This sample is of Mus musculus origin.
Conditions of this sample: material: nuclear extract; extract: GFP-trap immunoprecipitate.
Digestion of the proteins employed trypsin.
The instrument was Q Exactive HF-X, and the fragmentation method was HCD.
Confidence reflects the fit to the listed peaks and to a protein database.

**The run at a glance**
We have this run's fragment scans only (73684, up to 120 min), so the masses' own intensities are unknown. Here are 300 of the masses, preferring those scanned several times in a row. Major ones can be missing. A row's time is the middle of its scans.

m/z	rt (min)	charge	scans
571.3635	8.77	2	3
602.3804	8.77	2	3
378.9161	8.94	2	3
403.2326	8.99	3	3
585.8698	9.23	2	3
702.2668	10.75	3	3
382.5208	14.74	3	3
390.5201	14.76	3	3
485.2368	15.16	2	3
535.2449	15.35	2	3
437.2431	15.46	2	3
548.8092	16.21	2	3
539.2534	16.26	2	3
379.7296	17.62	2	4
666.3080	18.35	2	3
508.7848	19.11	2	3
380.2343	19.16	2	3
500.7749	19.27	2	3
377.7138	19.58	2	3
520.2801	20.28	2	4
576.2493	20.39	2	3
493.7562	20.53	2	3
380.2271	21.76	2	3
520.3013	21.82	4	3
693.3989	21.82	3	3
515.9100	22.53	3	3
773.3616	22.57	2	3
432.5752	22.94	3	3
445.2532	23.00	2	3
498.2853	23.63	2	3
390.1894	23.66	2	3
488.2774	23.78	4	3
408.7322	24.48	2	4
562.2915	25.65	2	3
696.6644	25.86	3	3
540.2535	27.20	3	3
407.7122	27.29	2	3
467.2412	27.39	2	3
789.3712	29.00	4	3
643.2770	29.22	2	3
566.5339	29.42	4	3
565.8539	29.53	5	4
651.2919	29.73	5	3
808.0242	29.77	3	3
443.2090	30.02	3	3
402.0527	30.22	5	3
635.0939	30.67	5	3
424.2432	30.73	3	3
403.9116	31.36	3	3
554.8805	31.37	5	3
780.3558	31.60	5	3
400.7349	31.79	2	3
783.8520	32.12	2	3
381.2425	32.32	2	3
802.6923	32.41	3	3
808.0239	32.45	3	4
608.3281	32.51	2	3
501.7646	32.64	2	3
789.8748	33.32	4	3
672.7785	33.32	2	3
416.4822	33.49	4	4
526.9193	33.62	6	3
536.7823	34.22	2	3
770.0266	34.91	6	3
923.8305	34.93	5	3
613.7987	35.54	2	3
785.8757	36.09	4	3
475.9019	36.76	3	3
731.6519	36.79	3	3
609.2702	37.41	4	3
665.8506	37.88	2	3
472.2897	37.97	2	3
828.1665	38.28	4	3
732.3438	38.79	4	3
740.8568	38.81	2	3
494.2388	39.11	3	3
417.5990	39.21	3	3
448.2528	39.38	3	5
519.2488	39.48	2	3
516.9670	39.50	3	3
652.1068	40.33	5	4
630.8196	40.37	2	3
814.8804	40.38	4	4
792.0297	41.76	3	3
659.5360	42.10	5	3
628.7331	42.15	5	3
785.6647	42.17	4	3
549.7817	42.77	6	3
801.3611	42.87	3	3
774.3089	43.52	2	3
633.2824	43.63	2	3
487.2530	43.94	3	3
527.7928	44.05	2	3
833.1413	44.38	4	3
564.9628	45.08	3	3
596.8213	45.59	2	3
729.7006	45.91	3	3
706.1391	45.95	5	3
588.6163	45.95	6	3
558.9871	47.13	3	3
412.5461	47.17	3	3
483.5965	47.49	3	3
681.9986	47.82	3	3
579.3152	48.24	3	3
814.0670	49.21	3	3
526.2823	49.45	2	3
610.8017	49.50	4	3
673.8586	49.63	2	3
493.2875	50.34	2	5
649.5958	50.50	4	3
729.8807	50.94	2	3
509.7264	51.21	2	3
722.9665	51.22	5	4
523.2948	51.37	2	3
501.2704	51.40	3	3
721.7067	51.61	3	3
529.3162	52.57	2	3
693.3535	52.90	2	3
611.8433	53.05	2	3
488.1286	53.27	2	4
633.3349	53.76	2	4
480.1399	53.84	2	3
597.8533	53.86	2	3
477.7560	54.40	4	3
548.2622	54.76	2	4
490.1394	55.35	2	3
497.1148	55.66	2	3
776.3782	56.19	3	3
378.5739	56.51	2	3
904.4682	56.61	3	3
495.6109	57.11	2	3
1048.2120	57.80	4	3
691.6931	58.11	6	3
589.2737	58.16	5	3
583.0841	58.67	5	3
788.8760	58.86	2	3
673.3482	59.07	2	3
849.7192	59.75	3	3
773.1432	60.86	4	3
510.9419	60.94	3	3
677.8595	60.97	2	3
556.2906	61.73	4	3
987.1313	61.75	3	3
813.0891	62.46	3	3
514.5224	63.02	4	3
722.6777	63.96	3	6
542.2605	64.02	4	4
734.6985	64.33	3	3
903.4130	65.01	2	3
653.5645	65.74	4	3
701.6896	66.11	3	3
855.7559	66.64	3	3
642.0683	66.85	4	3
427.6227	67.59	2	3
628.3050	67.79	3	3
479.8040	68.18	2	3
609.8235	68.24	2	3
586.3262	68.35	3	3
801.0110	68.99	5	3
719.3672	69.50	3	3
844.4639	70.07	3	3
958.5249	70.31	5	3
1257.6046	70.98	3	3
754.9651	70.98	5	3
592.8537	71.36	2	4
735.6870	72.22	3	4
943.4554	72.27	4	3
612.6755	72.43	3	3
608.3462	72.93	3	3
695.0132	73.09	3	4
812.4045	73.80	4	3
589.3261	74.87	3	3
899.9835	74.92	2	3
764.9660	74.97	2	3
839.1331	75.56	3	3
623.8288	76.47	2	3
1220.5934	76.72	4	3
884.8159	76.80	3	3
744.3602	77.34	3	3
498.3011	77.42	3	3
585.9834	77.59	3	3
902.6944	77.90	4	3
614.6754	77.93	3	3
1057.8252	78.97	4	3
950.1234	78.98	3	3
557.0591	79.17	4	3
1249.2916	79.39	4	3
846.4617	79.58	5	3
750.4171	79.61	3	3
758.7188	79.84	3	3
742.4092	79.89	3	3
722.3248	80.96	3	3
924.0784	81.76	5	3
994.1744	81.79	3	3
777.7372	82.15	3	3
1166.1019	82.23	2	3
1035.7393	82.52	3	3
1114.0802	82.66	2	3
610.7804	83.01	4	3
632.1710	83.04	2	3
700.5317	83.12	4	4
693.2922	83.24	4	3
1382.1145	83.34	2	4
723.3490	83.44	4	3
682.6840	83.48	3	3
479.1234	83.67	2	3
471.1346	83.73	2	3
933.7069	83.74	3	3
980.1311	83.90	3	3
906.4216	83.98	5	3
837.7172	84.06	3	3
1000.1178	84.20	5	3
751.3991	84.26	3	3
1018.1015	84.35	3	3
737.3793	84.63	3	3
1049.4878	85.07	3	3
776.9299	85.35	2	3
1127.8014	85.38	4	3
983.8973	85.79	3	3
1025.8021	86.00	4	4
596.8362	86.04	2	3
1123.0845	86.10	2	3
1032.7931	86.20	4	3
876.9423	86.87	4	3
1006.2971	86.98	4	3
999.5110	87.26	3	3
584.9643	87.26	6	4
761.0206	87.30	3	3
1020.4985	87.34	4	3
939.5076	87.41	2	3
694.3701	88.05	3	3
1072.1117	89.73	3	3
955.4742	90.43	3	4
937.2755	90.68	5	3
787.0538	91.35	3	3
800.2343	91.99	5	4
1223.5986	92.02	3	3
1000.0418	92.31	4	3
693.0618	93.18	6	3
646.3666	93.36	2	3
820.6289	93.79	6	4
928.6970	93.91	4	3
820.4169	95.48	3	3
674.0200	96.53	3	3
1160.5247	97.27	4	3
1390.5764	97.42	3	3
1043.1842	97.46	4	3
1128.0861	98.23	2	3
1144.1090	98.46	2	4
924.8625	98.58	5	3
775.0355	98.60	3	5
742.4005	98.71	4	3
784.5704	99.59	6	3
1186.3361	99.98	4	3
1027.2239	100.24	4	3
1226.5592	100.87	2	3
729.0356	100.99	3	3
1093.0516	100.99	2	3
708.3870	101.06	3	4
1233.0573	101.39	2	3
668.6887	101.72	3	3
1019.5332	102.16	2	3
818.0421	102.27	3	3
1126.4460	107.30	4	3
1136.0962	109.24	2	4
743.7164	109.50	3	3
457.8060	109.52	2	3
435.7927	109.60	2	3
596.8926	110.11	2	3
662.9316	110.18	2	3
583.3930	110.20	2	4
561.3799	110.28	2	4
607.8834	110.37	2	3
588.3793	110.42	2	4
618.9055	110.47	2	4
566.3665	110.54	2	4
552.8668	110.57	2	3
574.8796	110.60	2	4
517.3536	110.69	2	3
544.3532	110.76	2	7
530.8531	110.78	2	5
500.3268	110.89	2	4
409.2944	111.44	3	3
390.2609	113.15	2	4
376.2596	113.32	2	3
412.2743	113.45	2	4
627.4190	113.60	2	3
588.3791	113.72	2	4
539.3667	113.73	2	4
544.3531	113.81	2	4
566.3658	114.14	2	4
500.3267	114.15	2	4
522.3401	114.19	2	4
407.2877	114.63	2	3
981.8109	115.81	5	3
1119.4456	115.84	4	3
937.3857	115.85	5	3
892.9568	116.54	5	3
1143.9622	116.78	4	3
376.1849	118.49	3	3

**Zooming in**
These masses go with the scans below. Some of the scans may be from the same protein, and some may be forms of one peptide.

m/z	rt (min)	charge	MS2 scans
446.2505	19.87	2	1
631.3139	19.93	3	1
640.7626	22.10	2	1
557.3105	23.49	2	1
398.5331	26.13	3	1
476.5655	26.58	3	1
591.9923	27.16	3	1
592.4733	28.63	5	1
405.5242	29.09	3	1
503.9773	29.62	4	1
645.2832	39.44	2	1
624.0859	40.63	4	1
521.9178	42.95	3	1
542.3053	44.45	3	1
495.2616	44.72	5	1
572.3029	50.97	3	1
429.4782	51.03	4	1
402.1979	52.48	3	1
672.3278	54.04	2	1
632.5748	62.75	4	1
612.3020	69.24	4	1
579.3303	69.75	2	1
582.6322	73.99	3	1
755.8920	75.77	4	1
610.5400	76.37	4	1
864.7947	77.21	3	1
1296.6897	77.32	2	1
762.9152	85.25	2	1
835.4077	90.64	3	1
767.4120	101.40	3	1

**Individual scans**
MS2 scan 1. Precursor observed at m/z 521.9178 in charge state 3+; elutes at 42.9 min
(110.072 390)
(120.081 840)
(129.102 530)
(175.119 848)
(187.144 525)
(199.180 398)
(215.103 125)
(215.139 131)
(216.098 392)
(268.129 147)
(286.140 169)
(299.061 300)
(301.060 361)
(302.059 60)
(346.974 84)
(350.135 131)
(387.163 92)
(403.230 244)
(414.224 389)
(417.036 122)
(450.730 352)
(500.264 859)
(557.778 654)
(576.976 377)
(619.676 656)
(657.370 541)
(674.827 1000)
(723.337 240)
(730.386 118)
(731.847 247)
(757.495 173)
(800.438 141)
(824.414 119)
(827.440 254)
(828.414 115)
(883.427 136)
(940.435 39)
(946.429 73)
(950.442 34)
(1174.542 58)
Proposed peptide: TNSFDVPREDLDR
Assignment confidence: 99%
Competing matches: nothing close
Protein: Homeobox protein Rhox5 (Rhox5, P52651)
Matched peaks: y_1 +R at 175.12, y_3 +LD at 403.23, y_7^2 at 450.73, y_8^2 +V at 500.26, y_9^2 +D at 557.78, y_11^2 +SF at 674.83, y_12^2 +N at 731.85, b_2 +TN at 216.10, y_7-NH3 at 883.43, y_12-NH3^2 at 723.34, internal DV at 215.10, internal SFD at 350.14, imm. F at 120.08

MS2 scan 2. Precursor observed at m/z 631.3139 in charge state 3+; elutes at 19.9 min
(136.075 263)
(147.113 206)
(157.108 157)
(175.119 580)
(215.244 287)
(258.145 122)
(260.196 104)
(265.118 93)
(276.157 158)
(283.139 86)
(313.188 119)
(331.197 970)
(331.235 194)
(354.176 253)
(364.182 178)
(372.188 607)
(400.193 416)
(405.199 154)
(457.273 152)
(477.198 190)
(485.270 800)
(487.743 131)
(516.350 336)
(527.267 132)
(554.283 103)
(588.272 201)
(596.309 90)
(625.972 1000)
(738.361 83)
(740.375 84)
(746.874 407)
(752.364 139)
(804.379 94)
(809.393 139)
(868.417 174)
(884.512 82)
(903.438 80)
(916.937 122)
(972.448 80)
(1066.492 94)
Proposed peptide: RQDNGRVYYVNHNTR
Assignment confidence: 99%
Competing matches: nothing close
Protein: NEDD4-like E3 ubiquitin-protein ligase WWP2 (Wwp2, Q9DBH0)
Matched peaks: y_1 +R at 175.12, y_4 +HNT at 527.27, y_6 +VN at 740.38, y_7 +Y at 903.44, y_8 +Y at 1066.49, y_12^2 at 746.87, y_13^2 +D at 804.38, y_14^2 +Q at 868.42, b_3 +RQD at 400.19, b_6^2 +NGR at 364.18, y_1-H2O at 157.11, y_12-NH3^2 at 738.36, b_7-NH3 at 809.39, b_7-NH3^2 at 405.20, b_8-NH3 at 972.45, imm. Y at 136.08

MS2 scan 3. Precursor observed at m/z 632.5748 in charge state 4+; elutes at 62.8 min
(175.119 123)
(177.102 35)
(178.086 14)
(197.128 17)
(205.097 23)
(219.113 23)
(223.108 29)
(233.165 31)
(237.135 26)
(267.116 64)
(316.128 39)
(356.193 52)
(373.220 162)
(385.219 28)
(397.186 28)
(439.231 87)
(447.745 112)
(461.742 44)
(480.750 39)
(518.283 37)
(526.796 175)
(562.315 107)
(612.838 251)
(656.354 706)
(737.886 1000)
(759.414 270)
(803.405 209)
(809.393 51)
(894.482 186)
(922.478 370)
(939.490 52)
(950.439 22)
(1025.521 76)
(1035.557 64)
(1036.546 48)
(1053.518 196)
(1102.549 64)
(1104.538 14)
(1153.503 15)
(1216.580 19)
Proposed peptide: IDRLFNYMYSTAPRPSLEPTR
Assignment confidence: 99%
Competing matches: nothing close
Protein: [Pyruvate dehydrogenase (acetyl-transferring)] kinase isozyme 3, mitochondrial (Pdk3, Q922H2)
Matched peaks: y_1 +R at 175.12, y_3 +PT at 373.22, y_9^2 at 526.80, y_10^2 +A at 562.32, y_11^2 +T at 612.84, y_12^2 +S at 656.35, y_13^2 +Y at 737.89, y_14^2 +M at 803.41, b_3 +IDR at 385.22, b_6 +LFN at 759.41, b_7 +Y at 922.48, b_7^2 at 461.74, b_8 +M at 1053.52, b_9 +Y at 1216.58, y_3-NH3 at 356.19, y_9-NH3 at 1035.56, y_9-NH3^2 at 518.28, a_7 at 894.48, a_8 at 1025.52

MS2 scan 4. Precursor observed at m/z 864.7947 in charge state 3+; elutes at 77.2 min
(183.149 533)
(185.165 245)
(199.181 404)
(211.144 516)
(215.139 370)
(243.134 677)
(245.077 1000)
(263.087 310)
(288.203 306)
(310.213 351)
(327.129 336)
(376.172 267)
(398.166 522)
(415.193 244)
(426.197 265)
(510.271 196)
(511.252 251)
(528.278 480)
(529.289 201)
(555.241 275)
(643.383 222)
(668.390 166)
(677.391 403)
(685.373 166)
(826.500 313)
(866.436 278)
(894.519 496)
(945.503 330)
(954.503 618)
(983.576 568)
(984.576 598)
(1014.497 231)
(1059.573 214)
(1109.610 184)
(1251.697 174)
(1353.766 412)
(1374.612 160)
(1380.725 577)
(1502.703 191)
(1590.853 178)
Proposed peptide: QSQALPLRPPPPAPVNDEPIVIED
Assignment confidence: 90%
Competing matches: nothing close
Protein: Metastasis-associated protein MTA1 (Mta1, Q8K4B0)
Matched peaks: y_2 +ED at 263.09, y_3 +I at 376.17, y_6 +PIV at 685.37, b_4 at 415.19, b_5 +L at 528.28, b_8 +PLR at 894.52, b_13 at 1353.77, b_13^2 at 677.39, b_18^2 at 954.50, b_20^2 +PI at 1059.57, y_2-H2O at 245.08, b_3-NH3 at 327.13, b_4-NH3 at 398.17, b_5-H2O at 510.27, b_5-NH3 at 511.25, b_18-H2O^2 at 945.50, internal LP-CO at 183.15, internal LP at 211.14, internal IE-CO at 215.14, internal IE at 243.13, internal PIV at 310.21, internal PVND at 426.20, internal PVNDE at 555.24

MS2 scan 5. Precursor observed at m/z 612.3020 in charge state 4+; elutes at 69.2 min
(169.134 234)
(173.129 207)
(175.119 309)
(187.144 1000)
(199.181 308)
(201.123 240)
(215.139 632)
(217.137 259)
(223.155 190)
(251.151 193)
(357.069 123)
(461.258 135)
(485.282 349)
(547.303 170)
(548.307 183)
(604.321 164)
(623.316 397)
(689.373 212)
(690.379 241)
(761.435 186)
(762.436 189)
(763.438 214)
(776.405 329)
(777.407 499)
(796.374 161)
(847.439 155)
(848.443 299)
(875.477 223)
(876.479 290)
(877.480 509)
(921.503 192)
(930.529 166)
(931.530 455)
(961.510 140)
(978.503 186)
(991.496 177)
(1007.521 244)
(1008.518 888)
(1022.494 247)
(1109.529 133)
Proposed peptide: HIGSIDPTCNVADVVKDAYETAK
Assignment confidence: 60%
Competing matches: nothing close
Protein: [Pyruvate dehydrogenase (acetyl-transferring)] kinase isozyme 3, mitochondrial (Pdk3, Q922H2), if the peptide is right
Matched peaks: b_2 +HI at 251.15, b_6 at 623.32, y_2-NH3 at 201.12, y_9-NH3 at 1007.52, a_2 at 223.16

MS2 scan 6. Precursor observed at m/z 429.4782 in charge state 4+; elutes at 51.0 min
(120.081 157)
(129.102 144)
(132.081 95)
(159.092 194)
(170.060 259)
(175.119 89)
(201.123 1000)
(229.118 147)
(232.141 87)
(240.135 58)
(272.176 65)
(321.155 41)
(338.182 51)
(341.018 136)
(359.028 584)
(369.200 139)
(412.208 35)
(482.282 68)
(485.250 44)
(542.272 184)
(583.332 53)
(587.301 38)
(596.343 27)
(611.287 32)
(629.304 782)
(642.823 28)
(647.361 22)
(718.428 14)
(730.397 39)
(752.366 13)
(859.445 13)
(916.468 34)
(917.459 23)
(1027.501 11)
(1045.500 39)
Proposed peptide: WLIEKEGEFTLHGR
Assignment confidence: 99%
Competing matches: nothing close
Protein: Non-structural maintenance of chromosomes element 1 homolog (Nsmce1, Q9D720)
Matched peaks: y_1 +R at 175.12, y_2 +G at 232.14, y_3 +H at 369.20, y_4 +L at 482.28, y_5 +T at 583.33, y_6 +F at 730.40, y_7 +E at 859.45, y_8 +G at 916.47, y_9 +E at 1045.50, y_10^2 +K at 587.30, y_9-H2O at 1027.50, y_11-H2O^2 at 642.82, a_2 at 272.18, imm. F at 120.08, imm. W at 159.09

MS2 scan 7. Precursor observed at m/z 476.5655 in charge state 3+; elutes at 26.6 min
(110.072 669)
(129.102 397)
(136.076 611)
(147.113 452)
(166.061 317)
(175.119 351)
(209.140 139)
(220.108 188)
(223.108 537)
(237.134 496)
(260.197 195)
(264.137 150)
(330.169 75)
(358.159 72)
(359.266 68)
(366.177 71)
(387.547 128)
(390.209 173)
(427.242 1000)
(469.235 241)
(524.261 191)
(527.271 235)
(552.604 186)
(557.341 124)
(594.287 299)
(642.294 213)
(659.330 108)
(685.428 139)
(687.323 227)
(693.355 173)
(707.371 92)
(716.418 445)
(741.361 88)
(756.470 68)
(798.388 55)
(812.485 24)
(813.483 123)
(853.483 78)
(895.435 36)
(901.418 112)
Proposed peptide: GRFYYVDHNTR
Assignment confidence: 99%
Competing matches: nothing close
Protein: NEDD4-like E3 ubiquitin-protein ligase WWP2 (Wwp2, Q9DBH0)
Matched peaks: y_1 +R at 175.12, y_3 +NT at 390.21, y_4 +H at 527.27, y_4^2 at 264.14, y_5 +D at 642.29, y_6 +V at 741.36, b_4 at 524.26, b_5 +Y at 687.32, b_7 +VD at 901.42, a_5 at 659.33, imm. H at 110.07, imm. Y at 136.08

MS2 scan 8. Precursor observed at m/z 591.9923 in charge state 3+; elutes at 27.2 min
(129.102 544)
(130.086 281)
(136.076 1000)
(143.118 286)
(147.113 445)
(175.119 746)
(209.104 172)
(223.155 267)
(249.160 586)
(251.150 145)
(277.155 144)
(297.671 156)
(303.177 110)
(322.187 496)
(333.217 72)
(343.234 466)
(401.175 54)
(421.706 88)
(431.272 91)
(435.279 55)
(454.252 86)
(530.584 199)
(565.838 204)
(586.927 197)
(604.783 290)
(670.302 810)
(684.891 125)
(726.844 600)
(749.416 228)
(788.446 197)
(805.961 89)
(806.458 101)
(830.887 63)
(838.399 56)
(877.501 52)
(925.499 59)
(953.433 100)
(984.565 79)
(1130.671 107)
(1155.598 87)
Proposed peptide: YLETHPRPPKPDPVK
Assignment confidence: 99%
Competing matches: nothing close
Protein: Metastasis-associated protein MTA1 (Mta1, Q8K4B0)
Matched peaks: y_1 +K at 147.11, y_3 +PV at 343.23, y_10 at 1130.67, y_10^2 at 565.84, y_12^2 +TH at 684.89, y_13^2 +E at 749.42, y_14^2 +L at 805.96, b_2 +YL at 277.16, y_1-H2O at 129.10, y_1-NH3 at 130.09, a_2 at 249.16, imm. Y at 136.08, y_14^2+i at 806.46

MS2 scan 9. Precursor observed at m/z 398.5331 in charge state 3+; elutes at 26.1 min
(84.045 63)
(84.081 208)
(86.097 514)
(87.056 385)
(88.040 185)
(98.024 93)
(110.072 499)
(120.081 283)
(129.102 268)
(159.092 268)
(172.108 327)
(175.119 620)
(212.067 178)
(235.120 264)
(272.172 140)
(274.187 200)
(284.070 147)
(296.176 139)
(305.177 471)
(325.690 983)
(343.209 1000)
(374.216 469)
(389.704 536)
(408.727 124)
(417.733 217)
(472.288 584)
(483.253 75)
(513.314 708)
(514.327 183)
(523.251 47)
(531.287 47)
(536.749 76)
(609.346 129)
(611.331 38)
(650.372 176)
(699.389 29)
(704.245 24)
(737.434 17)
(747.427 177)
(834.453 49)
Proposed peptide: NNMSPHGIPAR
Assignment confidence: 99%
Competing matches: nothing close
Protein: Metastasis-associated protein MTA1 (Mta1, Q8K4B0)
Matched peaks: y_1 +R at 175.12, y_3 +PA at 343.21, y_3^2 at 172.11, y_5 +GI at 513.31, y_6 +H at 650.37, y_6^2 at 325.69, y_7 +P at 747.43, y_7^2 at 374.22, y_8 +S at 834.45, y_8^2 at 417.73, y_9^2 +M at 483.25, y_8-H2O^2 at 408.73, b_2-NH3 at 212.07, a_1 at 87.06, internal PH at 235.12, imm. L/I at 86.10, imm. H at 110.07

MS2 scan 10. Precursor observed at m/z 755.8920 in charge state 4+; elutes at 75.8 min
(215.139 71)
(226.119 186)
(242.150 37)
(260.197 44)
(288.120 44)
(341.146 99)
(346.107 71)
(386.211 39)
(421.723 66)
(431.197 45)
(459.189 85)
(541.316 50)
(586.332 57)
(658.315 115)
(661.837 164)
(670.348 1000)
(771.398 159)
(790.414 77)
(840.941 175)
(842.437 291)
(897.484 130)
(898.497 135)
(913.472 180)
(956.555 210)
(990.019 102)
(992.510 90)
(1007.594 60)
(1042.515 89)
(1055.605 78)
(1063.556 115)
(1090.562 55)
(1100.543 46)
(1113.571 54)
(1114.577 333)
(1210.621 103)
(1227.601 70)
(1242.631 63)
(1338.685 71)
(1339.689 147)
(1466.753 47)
Proposed peptide: AERATELAAEGQLTLQQFAQSTEMLKR
Assignment confidence: 99%
Competing matches: nothing close
Protein: CXXC-type zinc finger protein 5 (Cxxc5, Q91WA4)
Matched peaks: y_8 at 992.51, y_9 +A at 1063.56, y_10 +F at 1210.62, y_11 +Q at 1338.69, y_12 +Q at 1466.75, y_13^2 +L at 790.41, y_14^2 +T at 840.94, y_15^2 +L at 897.48, y_17^2 +GQ at 990.02, b_6 at 658.32, b_7 +L at 771.40, b_8 +A at 842.44, b_8^2 at 421.72, b_9 +A at 913.47, b_10 +E at 1042.52, b_12 +GQ at 1227.60, b_13-H2O^2 at 661.84, b_21-H2O^2 at 1113.57, internal LT at 215.14, internal QL at 242.15

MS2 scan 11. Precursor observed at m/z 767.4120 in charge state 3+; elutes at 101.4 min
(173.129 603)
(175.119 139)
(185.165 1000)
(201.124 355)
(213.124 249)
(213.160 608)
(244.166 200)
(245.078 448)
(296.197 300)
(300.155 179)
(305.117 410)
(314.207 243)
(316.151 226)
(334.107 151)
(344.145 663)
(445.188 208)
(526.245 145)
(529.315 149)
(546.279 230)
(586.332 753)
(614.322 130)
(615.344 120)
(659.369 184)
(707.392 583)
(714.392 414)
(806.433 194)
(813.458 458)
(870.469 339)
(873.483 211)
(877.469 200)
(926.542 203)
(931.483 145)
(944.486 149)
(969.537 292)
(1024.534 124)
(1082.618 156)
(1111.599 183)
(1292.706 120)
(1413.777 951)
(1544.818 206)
Proposed peptide: LVTVDEVMPSFLVAFKETFK
Assignment confidence: 90%
Competing matches: nothing close
Protein: Octanoyl-[acyl-carrier-protein]:protein N-octanoyltransferase LIPT2, mitochondrial (Lipt2, Q9D009)
Matched peaks: y_7 at 870.47, y_8 +V at 969.54, y_9 +L at 1082.62, y_10^2 +F at 615.34, y_12 +PS at 1413.78, y_12^2 at 707.39, y_13 +M at 1544.82, y_16^2 +DEV at 944.49, b_2 +LV at 213.16, b_3 +T at 314.21, b_3-H2O at 296.20, a_2 at 185.17, internal TVD at 316.15, internal VDE at 344.15

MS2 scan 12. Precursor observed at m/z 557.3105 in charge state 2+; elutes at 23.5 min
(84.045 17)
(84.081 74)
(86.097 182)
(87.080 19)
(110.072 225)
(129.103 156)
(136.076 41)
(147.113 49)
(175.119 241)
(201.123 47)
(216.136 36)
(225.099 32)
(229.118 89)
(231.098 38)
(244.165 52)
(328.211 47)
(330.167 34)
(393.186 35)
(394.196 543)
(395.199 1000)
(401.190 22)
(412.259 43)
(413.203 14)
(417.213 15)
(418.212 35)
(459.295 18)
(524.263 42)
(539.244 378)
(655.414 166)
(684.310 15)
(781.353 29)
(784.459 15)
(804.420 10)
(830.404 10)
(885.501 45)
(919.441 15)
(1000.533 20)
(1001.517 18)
Proposed peptide: IDTEPVSKPK
Assignment confidence: 99%
Competing matches: nothing close
Protein: CD2-associated protein (Cd2ap, Q9JLQ0)
Matched peaks: y_1 +K at 147.11, y_2 +P at 244.17, y_4 +SK at 459.30, y_6 +PV at 655.41, y_6^2 at 328.21, y_7 +E at 784.46, y_8 +T at 885.50, y_9 +D at 1000.53, b_2 +ID at 229.12, b_3 +T at 330.17, y_1-H2O at 129.10, a_2 at 201.12, imm. E-H2O at 84.05, imm. K-NH3 at 84.08, imm. L/I at 86.10

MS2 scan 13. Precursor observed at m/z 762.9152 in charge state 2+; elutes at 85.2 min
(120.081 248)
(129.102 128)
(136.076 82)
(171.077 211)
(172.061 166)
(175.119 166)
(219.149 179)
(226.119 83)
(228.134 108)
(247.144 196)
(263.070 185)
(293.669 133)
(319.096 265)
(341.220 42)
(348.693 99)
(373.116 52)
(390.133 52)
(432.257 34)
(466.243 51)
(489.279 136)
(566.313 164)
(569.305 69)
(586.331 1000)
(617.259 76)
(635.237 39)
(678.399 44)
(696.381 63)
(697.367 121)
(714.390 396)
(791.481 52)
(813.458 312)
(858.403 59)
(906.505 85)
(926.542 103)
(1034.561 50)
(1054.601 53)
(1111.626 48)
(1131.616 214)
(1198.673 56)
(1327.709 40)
Proposed peptide: VFFPQDLLVQYR
Assignment confidence: 99%
Competing matches: nothing close
Protein: Transcription elongation factor, mitochondrial (Tefm, Q5SSK3)
Matched peaks: y_1 +R at 175.12, y_3 +QY at 466.24, y_5 +LV at 678.40, y_6 +L at 791.48, y_7 +D at 906.51, y_8 +Q at 1034.56, y_9 +P at 1131.62, y_9^2 at 566.31, b_2 +VF at 247.14, a_2 at 219.15, internal LVQ at 341.22, imm. F at 120.08, imm. Y at 136.08

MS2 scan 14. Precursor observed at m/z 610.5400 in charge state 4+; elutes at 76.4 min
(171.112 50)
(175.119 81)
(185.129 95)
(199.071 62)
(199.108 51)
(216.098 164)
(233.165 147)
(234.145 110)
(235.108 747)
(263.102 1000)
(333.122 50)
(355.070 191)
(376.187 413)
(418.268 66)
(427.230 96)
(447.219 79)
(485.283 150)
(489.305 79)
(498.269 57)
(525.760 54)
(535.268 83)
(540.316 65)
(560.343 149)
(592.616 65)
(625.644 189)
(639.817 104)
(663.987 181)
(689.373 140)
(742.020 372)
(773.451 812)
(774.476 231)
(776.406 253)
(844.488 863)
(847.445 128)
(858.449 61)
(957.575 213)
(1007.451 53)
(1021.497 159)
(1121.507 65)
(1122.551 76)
Proposed peptide: TNSFDVPREDLDRLMDACVSR
Assignment confidence: 90%
Competing matches: nothing close
Protein: Homeobox protein Rhox5 (Rhox5, P52651)
Matched peaks: y_1 +R at 175.12, y_5 at 535.27, y_9^2 at 525.76, y_11^2 +LD at 639.82, y_15^3 at 592.62, y_16^3 +V at 625.64, y_17^3 +D at 663.99, y_19^3 +SF at 742.02, b_2 +TN at 216.10, b_2-NH3 at 199.07
Further peaks fit a co-eluting peptide: DFLAGGVAAAISK/2 at m/z 610.34, with y_2 at 234.15, b_2 at 263.10, b_3 at 376.19, y_4 at 418.27, y_5 at 489.31, y_6 at 560.34, y_9 at 773.45, y_10 at 844.49, y_11 at 957.58

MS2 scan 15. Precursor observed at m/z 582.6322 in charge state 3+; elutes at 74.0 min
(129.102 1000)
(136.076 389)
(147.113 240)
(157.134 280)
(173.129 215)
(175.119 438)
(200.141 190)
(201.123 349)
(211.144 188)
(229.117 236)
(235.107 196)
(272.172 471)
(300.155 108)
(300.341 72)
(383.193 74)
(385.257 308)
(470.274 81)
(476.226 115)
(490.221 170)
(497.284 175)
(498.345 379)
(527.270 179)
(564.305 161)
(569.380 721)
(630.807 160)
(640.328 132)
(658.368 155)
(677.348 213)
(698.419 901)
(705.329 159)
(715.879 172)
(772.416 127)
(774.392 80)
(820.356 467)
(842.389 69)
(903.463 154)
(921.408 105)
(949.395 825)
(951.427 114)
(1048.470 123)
Proposed peptide: NTRDFADEVEAIIPR
Assignment confidence: 99%
Competing matches: nothing close
Protein: Ribonuclease P protein subunit p38 (Rpp38, Q80UU2)
Matched peaks: y_1 +R at 175.12, y_2 +P at 272.17, y_3 +I at 385.26, y_4 +I at 498.35, y_5 +A at 569.38, y_6 +E at 698.42, b_6 at 705.33, b_7 +D at 820.36, b_8 +E at 949.40, b_9 +V at 1048.47, b_4-H2O^2 at 235.11, a_8 at 921.41, internal EV-CO at 201.12, internal IP at 211.14, internal EV at 229.12, internal VEA at 300.16

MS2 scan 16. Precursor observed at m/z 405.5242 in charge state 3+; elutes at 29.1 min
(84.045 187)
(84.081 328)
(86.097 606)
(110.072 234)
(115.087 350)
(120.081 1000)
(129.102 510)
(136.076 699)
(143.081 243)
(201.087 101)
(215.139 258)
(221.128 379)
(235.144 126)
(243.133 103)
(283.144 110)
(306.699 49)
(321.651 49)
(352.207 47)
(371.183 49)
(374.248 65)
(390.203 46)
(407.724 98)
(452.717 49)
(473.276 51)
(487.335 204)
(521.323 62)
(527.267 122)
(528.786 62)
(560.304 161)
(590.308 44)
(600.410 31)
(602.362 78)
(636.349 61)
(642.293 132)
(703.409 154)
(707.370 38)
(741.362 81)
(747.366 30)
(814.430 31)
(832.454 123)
Compared with scan 7, the neutral mass is about 213.12 Da lighter. Shared peaks include that scan's y_4, y_5 and y_6.
Proposed peptide: FYYVDHNTR
Assignment confidence: 99%
Competing matches: nothing close
Protein: NEDD4-like E3 ubiquitin-protein ligase WWP2 (Wwp2, Q9DBH0)
Matched peaks: y_4 at 527.27, y_5 +D at 642.29, y_5^2 at 321.65, y_6 +V at 741.36, y_6^2 at 371.18, y_7^2 +Y at 452.72, a_2 at 283.14, imm. H at 110.07, imm. F at 120.08, imm. Y at 136.08

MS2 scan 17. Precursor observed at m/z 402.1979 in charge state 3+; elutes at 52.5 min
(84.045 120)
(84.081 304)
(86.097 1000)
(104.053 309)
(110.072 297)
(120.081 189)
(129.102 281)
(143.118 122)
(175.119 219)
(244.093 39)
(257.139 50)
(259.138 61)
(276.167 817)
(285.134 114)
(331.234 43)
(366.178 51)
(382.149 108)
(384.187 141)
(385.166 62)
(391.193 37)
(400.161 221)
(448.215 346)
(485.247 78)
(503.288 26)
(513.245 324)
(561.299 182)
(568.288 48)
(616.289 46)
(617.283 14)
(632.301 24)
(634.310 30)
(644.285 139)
Proposed peptide: HFDLMIGDTR
Assignment confidence: 99%
Competing matches: nothing close
Protein: Transcription elongation factor, mitochondrial (Tefm, Q5SSK3)
Matched peaks: y_1 +R at 175.12, y_2 +T at 276.17, y_3 +D at 391.19, y_4 +G at 448.22, y_5 +I at 561.30, b_2 +HF at 285.13, b_3 +D at 400.16, b_4 +L at 513.25, b_5 +M at 644.29, y_2-NH3 at 259.14, b_3-H2O at 382.15, a_2 at 257.14, a_4 at 485.25, a_5 at 616.29, imm. L/I at 86.10, imm. M at 104.05, imm. H at 110.07, imm. F at 120.08

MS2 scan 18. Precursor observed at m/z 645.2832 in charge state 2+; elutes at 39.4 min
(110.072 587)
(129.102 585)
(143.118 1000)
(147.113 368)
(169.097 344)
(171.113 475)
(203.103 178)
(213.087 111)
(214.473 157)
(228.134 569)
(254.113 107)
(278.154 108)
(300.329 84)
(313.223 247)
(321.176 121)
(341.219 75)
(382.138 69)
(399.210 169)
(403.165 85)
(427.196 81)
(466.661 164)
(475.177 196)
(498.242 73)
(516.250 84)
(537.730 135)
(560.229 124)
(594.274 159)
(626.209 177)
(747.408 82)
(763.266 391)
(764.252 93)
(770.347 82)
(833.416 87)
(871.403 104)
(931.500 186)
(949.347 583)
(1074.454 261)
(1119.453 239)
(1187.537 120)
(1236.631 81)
Proposed peptide: AVGIWHCGS[Dehydrated]CM[Oxidation]K
Assignment confidence: 85%
Competing matches: nothing close
Protein: Large ribosomal subunit protein eL43 (Rpl37a, P61514)
Matched peaks: y_1 +K at 147.11, y_6 at 626.21, y_7 +H at 763.27, y_7^2 at 382.14, y_8 +W at 949.35, y_8^2 at 475.18, y_10 +GI at 1119.45, y_10^2 at 560.23, b_2 +AV at 171.11, b_3 +G at 228.13, b_4 +I at 341.22, y_1-H2O at 129.10, y_8-NH3^2 at 466.66, a_2 at 143.12, a_4 at 313.22, imm. H at 110.07

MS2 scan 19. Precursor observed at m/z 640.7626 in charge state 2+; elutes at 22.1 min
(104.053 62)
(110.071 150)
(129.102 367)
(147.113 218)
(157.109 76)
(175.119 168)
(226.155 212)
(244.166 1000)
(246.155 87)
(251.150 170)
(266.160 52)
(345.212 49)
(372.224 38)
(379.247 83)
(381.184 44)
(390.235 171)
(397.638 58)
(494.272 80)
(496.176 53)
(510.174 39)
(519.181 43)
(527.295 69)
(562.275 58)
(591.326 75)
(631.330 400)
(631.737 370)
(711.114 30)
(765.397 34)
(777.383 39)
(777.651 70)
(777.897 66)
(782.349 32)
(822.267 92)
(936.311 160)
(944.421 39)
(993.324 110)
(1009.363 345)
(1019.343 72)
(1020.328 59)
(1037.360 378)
Proposed peptide: RSE[Dehydrated]CNM[Oxidation]CNTPK
Assignment confidence: 45%
Competing matches: RS[Dehydrated]ECNM[Oxidation]CNTPK [40%]
Positional isomers that this scan does not fully resolve.
Protein: Zinc finger Ran-binding domain-containing protein 2 (Zranb2, Q9R020)
Matched peaks (top candidate): y_1 +K at 147.11, y_2 +P at 244.17, y_3 +T at 345.21, b_7 at 822.27, b_8 +N at 936.31, b_9 +T at 1037.36, b_9^2 at 519.18, y_1-H2O at 129.10, y_2-H2O at 226.16, b_9-H2O at 1019.34, b_9-NH3 at 1020.33, b_9-H2O^2 at 510.17, a_9 at 1009.36, imm. M at 104.05

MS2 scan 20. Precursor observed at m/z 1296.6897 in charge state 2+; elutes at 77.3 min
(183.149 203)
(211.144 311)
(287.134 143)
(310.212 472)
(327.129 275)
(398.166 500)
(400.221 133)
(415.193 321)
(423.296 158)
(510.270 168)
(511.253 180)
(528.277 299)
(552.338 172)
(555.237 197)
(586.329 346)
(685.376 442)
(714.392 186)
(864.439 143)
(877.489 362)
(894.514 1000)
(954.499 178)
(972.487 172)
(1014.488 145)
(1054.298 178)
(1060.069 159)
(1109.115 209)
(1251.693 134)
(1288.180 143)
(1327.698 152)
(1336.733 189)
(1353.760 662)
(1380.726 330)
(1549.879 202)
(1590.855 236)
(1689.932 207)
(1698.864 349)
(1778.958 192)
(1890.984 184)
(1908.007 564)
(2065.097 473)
Same neutral mass as scan 4, at another charge and at about the same time. Recurring here: that scan's b_4, b_5, b_8, b_13, b_18^2 and y_6.
Proposed peptide: QSQALPLRPPPPAPVNDEPIVIED
Assignment confidence: 90%
Competing matches: nothing close
Protein: Metastasis-associated protein MTA1 (Mta1, Q8K4B0)
Matched peaks: y_6 at 685.38, y_16 at 1698.86, y_19 +PLR at 2065.10, b_4 at 415.19, b_5 +L at 528.28, b_8 +PLR at 894.51, b_13 at 1353.76, b_15 +PV at 1549.88, b_17 +ND at 1778.96, b_18 +E at 1908.01, b_18^2 at 954.50, b_21^2 +PIV at 1109.12, b_3-NH3 at 327.13, b_4-NH3 at 398.17, b_5-H2O at 510.27, b_5-NH3 at 511.25, b_8-NH3 at 877.49, b_13-NH3 at 1336.73, b_18-NH3 at 1890.98, parent-NH3^2 at 1288.18, internal LP-CO at 183.15, internal LP at 211.14, internal SQA at 287.13, internal PIV at 310.21, internal SQAL at 400.22, internal PIVI at 423.30, internal PIVIE at 552.34, internal PVNDE at 555.24

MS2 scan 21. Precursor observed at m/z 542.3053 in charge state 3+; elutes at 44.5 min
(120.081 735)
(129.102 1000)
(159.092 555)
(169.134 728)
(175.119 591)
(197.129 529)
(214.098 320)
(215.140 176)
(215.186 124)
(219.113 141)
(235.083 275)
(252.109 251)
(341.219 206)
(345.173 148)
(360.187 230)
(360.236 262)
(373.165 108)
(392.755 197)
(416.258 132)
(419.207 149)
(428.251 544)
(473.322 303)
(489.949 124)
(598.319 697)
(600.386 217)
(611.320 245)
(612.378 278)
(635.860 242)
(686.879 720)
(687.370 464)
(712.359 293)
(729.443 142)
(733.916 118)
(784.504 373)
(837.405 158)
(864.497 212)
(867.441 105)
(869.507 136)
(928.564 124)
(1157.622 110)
Proposed peptide: SAPVINN[Deamidated]GSPTILGKR
Assignment confidence: 80%
Competing matches: SAPVIN[Deamidated]NGSPTILGKR [15%]
Positional isomers that this scan does not fully resolve.
Protein: Metastasis-associated protein MTA1 (Mta1, Q8K4B0)
Matched peaks (top candidate): y_1 +R at 175.12, y_3 +GK at 360.24, y_4 +L at 473.32, y_7 +PTI at 784.50, y_7^2 at 392.76, y_9 +GS at 928.56, y_11 +NN[Deamidated] at 1157.62, y_12^2 +I at 635.86, y_14^2 +PV at 733.92

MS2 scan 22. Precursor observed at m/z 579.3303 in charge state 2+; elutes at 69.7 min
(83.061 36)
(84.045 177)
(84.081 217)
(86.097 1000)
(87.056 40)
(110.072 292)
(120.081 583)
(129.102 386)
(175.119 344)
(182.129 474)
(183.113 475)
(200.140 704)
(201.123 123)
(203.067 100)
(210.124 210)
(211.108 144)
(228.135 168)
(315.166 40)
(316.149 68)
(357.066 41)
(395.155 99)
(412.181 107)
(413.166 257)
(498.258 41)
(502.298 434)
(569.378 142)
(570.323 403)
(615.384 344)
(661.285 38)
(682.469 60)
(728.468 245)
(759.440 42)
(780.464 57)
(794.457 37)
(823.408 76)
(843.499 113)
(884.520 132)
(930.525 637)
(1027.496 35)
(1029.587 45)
Proposed peptide: NLSDLIDLVR
Assignment confidence: 99%
Competing matches: nothing close
Protein: a variant or close relative of Isoform 2 of F-actin-capping protein subunit beta (Capzb, P47757-2)
Matched peaks: y_1 +R at 175.12, y_4 +DLV at 502.30, y_5 +I at 615.38, y_6 +L at 728.47, y_7 +D at 843.50, y_8 +S at 930.53, b_2 +NL at 228.14, b_3 +S at 315.17, b_2-H2O at 210.12, b_2-NH3 at 211.11, b_4-H2O at 412.18, b_4-NH3 at 413.17, a_1 at 87.06, a_2 at 200.14, parent-H2O^2 at 570.32, internal LS-H2O at 183.11, internal LS at 201.12, internal SD at 203.07, internal LSD at 316.15, imm. L/I at 86.10

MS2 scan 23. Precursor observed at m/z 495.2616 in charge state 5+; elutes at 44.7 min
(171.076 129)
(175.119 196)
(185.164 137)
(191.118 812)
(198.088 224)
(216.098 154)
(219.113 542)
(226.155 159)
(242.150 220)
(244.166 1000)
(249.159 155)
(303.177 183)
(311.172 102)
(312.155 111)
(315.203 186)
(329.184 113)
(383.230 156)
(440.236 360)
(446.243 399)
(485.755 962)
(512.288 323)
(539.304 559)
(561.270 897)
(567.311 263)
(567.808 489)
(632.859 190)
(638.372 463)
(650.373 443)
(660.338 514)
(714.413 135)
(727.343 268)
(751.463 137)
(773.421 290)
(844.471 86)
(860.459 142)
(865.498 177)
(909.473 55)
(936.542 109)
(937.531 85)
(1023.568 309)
Proposed peptide: unidentified
A peptide near this m/z would explain some peaks: QSLVDMAPK/2 at m/z 494.76, with b_2 at 216.10, y_2 at 244.17, y_3 at 315.20, b_3 at 329.18, y_4 at 446.24, y_5 at 561.27, y_6 at 660.34, y_7 at 773.42, y_8 at 860.46

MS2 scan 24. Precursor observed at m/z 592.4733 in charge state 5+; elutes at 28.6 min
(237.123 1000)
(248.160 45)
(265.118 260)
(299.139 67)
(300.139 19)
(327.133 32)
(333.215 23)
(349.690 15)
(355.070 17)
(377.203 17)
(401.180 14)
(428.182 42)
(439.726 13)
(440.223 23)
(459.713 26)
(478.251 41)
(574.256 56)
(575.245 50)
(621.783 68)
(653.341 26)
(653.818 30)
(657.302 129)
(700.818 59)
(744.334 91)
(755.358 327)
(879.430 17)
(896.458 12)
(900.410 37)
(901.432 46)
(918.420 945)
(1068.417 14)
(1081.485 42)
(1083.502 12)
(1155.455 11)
Proposed peptide: no peptide assigned

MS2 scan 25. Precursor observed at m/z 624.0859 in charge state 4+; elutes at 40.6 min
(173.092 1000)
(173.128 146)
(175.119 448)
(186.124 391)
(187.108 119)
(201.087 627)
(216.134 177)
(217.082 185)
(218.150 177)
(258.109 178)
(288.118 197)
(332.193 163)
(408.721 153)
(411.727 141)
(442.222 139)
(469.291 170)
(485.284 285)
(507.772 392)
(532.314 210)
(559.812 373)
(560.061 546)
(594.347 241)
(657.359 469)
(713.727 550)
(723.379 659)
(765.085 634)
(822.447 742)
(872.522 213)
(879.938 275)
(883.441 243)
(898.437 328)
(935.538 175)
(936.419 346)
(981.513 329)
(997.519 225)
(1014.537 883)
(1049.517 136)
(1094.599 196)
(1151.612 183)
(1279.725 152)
Proposed peptide: AEGPGLNRTGVELGKPTHFTVNAK
Assignment confidence: 90%
Competing matches: nothing close
Protein: Filamin-A (Flna, Q8BTM8)
Matched peaks: y_2 +AK at 218.15, y_3 +N at 332.19, y_4^2 +V at 216.13, y_5 +T at 532.31, y_7^2 +HF at 408.72, y_9 +PT at 1014.54, y_9^2 at 507.77, y_20^3 at 713.73, y_21^4 +P at 559.81, y_22^3 +G at 765.09, b_2 +AE at 201.09, b_3 +G at 258.11, b_19^2 at 981.51, y_9-NH3 at 997.52, a_2 at 173.09, internal GK at 186.12, internal LNRT at 485.28, y_21^4+i at 560.06

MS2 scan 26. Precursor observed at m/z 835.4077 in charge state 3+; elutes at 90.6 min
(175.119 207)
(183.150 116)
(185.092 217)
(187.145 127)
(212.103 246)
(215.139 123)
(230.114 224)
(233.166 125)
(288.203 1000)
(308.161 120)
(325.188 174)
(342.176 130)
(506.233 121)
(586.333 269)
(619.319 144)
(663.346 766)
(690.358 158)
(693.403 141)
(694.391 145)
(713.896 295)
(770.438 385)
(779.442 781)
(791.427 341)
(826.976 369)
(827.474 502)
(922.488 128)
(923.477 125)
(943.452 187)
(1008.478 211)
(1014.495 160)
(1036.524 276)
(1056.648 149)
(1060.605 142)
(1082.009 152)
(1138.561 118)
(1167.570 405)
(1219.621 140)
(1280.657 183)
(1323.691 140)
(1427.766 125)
Proposed peptide: QTLFEDSFQQIMNMKPYDLR
Assignment confidence: 90%
Competing matches: nothing close
Protein: NEDD4-like E3 ubiquitin-protein ligase WWP2 (Wwp2, Q9DBH0)
Matched peaks: y_1 +R at 175.12, y_2 +L at 288.20, y_5 +PYD at 663.35, y_7 +MK at 922.49, y_8 +N at 1036.52, y_9 +M at 1167.57, y_10 +I at 1280.66, y_15^2 at 943.45, b_2 +QT at 230.11, b_2-H2O at 212.10, b_3-H2O at 325.19, internal TL-CO at 187.15, internal TL at 215.14

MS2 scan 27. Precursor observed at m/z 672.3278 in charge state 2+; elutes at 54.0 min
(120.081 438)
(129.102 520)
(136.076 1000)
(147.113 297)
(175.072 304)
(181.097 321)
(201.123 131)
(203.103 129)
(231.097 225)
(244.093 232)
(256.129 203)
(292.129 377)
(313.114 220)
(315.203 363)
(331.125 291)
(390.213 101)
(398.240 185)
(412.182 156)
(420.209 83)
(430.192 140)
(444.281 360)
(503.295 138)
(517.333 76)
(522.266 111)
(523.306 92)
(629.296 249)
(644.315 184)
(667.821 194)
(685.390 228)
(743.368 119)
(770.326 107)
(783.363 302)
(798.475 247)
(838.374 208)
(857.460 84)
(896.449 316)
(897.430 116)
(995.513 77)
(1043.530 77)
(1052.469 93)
Proposed peptide: SSSSVLSSLT[Phospho]PAK
Assignment confidence: 70%
Competing matches: SSSSVLS[Phospho]SLTPAK [15%]; SSSSVLSS[Phospho]LTPAK [10%]
Positional isomers that this scan does not fully resolve.
Protein: Metastasis-associated protein MTA1 (Mta1, Q8K4B0)
Matched peaks (top candidate): y_1 +K at 147.11, y_3 +PA at 315.20, y_7 at 783.36, y_8 +L at 896.45, y_9 +V at 995.51, b_2 +SS at 175.07, y_1-H2O at 129.10, y_2-NH3 at 201.12, y_4-H3PO4 at 398.24, y_7-H3PO4 at 685.39, y_8-H3PO4 at 798.48, b_3-H2O at 244.09, b_4-H2O at 331.13, b_5-H2O at 430.19

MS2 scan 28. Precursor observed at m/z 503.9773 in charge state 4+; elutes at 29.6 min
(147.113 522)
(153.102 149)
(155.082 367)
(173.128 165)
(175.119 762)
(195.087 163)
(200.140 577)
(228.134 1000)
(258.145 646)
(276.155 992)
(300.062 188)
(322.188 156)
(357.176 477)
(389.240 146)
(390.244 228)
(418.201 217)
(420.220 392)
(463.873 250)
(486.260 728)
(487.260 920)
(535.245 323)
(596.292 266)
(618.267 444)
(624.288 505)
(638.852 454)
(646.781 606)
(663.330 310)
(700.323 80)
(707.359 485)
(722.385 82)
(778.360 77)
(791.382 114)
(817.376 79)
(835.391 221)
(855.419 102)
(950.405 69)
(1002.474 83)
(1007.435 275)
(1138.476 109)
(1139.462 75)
Proposed peptide: GHFGPGAPGPMGDGDKDSGTR
Assignment confidence: 99%
Competing matches: nothing close
Protein: Homeobox protein Rhox5 (Rhox5, P52651)
Matched peaks: y_1 +R at 175.12, y_4 +SGT at 420.22, y_5 +D at 535.25, y_8 +GDK at 835.39, y_8^2 at 418.20, y_9 +D at 950.41, y_10 +G at 1007.44, y_11 +M at 1138.48, y_13^2 +GP at 646.78, y_14^3 +P at 463.87, b_2 +GH at 195.09, b_7 at 624.29, b_9 +PG at 778.36, b_14^2 at 618.27, y_8-H2O at 817.38, a_7 at 596.29

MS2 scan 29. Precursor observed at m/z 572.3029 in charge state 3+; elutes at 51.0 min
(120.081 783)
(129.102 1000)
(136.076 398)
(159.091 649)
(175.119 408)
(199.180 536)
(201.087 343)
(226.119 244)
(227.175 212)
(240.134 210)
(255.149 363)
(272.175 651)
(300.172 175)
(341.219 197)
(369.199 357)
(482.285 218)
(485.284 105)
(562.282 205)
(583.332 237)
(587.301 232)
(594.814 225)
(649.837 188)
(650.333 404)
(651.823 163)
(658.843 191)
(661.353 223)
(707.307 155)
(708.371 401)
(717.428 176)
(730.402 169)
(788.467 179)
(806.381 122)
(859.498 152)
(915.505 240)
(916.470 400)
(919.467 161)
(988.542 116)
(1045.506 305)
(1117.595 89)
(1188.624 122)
The same neutral mass as scan 6, in a different charge state and at about the same time. Recurring here: scan 6's y_1, y_3, y_4, y_5, y_6, y_8, y_9 and y_10^2.
Proposed peptide: WLIEKEGEFTLHGR
Assignment confidence: 99%
Competing matches: nothing close
Protein: Non-structural maintenance of chromosomes element 1 homolog (Nsmce1, Q9D720)
Matched peaks: y_1 +R at 175.12, y_3 +HG at 369.20, y_4 +L at 482.29, y_5 +T at 583.33, y_6 +F at 730.40, y_8 +GE at 916.47, y_9 +E at 1045.51, y_10^2 +K at 587.30, y_11^2 +E at 651.82, y_12^2 +I at 708.37, b_2 +WL at 300.17, a_2 at 272.18, internal LI-CO at 199.18, internal LI at 227.18, imm. F at 120.08, imm. W at 159.09

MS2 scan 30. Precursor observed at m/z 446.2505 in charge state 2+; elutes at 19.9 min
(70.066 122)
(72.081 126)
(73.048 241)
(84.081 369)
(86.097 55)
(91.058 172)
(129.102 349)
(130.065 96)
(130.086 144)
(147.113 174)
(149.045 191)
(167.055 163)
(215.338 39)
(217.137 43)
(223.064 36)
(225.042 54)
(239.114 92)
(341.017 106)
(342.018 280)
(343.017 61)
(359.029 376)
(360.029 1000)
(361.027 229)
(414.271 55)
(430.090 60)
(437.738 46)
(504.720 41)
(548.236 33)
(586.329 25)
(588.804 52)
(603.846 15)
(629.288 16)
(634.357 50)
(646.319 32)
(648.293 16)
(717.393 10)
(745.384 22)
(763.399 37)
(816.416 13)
Proposed peptide: KEGYPAVK
Assignment confidence: 99%
Competing matches: nothing close
Protein: [Pyruvate dehydrogenase (acetyl-transferring)] kinase isozyme 3, mitochondrial (Pdk3, Q922H2)
Matched peaks: y_1 +K at 147.11, y_4 +PAV at 414.27, y_6 +GY at 634.36, y_7 +E at 763.40, b_6 at 646.32, b_7 +V at 745.38, y_1-H2O at 129.10, y_1-NH3 at 130.09, b_6-NH3 at 629.29, a_7 at 717.39, parent-NH3^2 at 437.74, imm. P at 70.07, imm. V at 72.08, imm. K-NH3 at 84.08

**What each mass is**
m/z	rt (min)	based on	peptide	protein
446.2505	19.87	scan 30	KEGYPAVK	Pdk3
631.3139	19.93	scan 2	RQDNGRVYYVNHNTR	Wwp2
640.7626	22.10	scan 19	RSE[Dehydrated]CNM[Oxidation]CNTPK (site uncertain)	Zranb2
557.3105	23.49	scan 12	IDTEPVSKPK	Cd2ap
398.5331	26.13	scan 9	NNMSPHGIPAR	Mta1
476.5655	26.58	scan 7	GRFYYVDHNTR	Wwp2
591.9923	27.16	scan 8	YLETHPRPPKPDPVK	Mta1
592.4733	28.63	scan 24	not assigned	-
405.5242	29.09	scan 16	FYYVDHNTR	Wwp2
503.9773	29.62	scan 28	GHFGPGAPGPMGDGDKDSGTR	Rhox5
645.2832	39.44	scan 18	AVGIWHCGS[Dehydrated]CM[Oxidation]K	Rpl37a
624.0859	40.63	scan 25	AEGPGLNRTGVELGKPTHFTVNAK	Flna
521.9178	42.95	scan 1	TNSFDVPREDLDR	Rhox5
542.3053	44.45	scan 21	SAPVINN[Deamidated]GSPTILGKR (site uncertain)	Mta1
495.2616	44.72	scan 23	not assigned	-
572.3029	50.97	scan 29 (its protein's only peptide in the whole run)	WLIEKEGEFTLHGR	Nsmce1 (rests on one peptide)
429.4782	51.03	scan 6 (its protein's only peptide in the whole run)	WLIEKEGEFTLHGR	Nsmce1 (rests on one peptide)
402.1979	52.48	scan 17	HFDLMIGDTR	Tefm
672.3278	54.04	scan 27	SSSSVLSSLT[Phospho]PAK (site uncertain)	Mta1
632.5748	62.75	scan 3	IDRLFNYMYSTAPRPSLEPTR	Pdk3
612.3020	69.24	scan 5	HIGSIDPTCNVADVVKDAYETAK (uncertain)	Pdk3, if the peptide is right
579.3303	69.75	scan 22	NLSDLIDLVR	a variant or close relative of Capzb
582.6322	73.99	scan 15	NTRDFADEVEAIIPR	Rpp38
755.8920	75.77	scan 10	AERATELAAEGQLTLQQFAQSTEMLKR	Cxxc5
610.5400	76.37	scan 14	TNSFDVPREDLDRLMDACVSR	Rhox5
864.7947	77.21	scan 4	QSQALPLRPPPPAPVNDEPIVIED	Mta1
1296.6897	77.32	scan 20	QSQALPLRPPPPAPVNDEPIVIED	Mta1
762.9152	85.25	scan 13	VFFPQDLLVQYR	Tefm
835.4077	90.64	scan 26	QTLFEDSFQQIMNMKPYDLR	Wwp2
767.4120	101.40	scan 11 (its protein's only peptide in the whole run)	LVTVDEVMPSFLVAFKETFK	Lipt2 (rests on one peptide)

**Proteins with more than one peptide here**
- Scans 1, 14 and 28: 3 peptides of Homeobox protein Rhox5 (Rhox5, P52651). These scans cover residues 68-88 and 139-159 of its 210 residues.
- Scans 2, 7, 16 and 26: 4 peptides of NEDD4-like E3 ubiquitin-protein ligase WWP2 (Wwp2, Q9DBH0). These scans cover residues 344-354, 414-428 and 522-541 of its 870 residues.
- Scans 3 and 30: 2 peptides of [Pyruvate dehydrogenase (acetyl-transferring)] kinase isozyme 3, mitochondrial (Pdk3, Q922H2). These scans cover residues 264-271 and 297-317 of its 415 residues. Scan 5 may belong here too.
- Scans 4, 8, 9, 20, 21 and 27: 5 peptides of Metastasis-associated protein MTA1 (Mta1, Q8K4B0). These scans cover residues 446-456, 540-583 and 692-715 of its 715 residues.
- Scans 13 and 17: 2 peptides of Transcription elongation factor, mitochondrial (Tefm, Q5SSK3). These scans cover residues 286-295 and 317-328 of its 364 residues.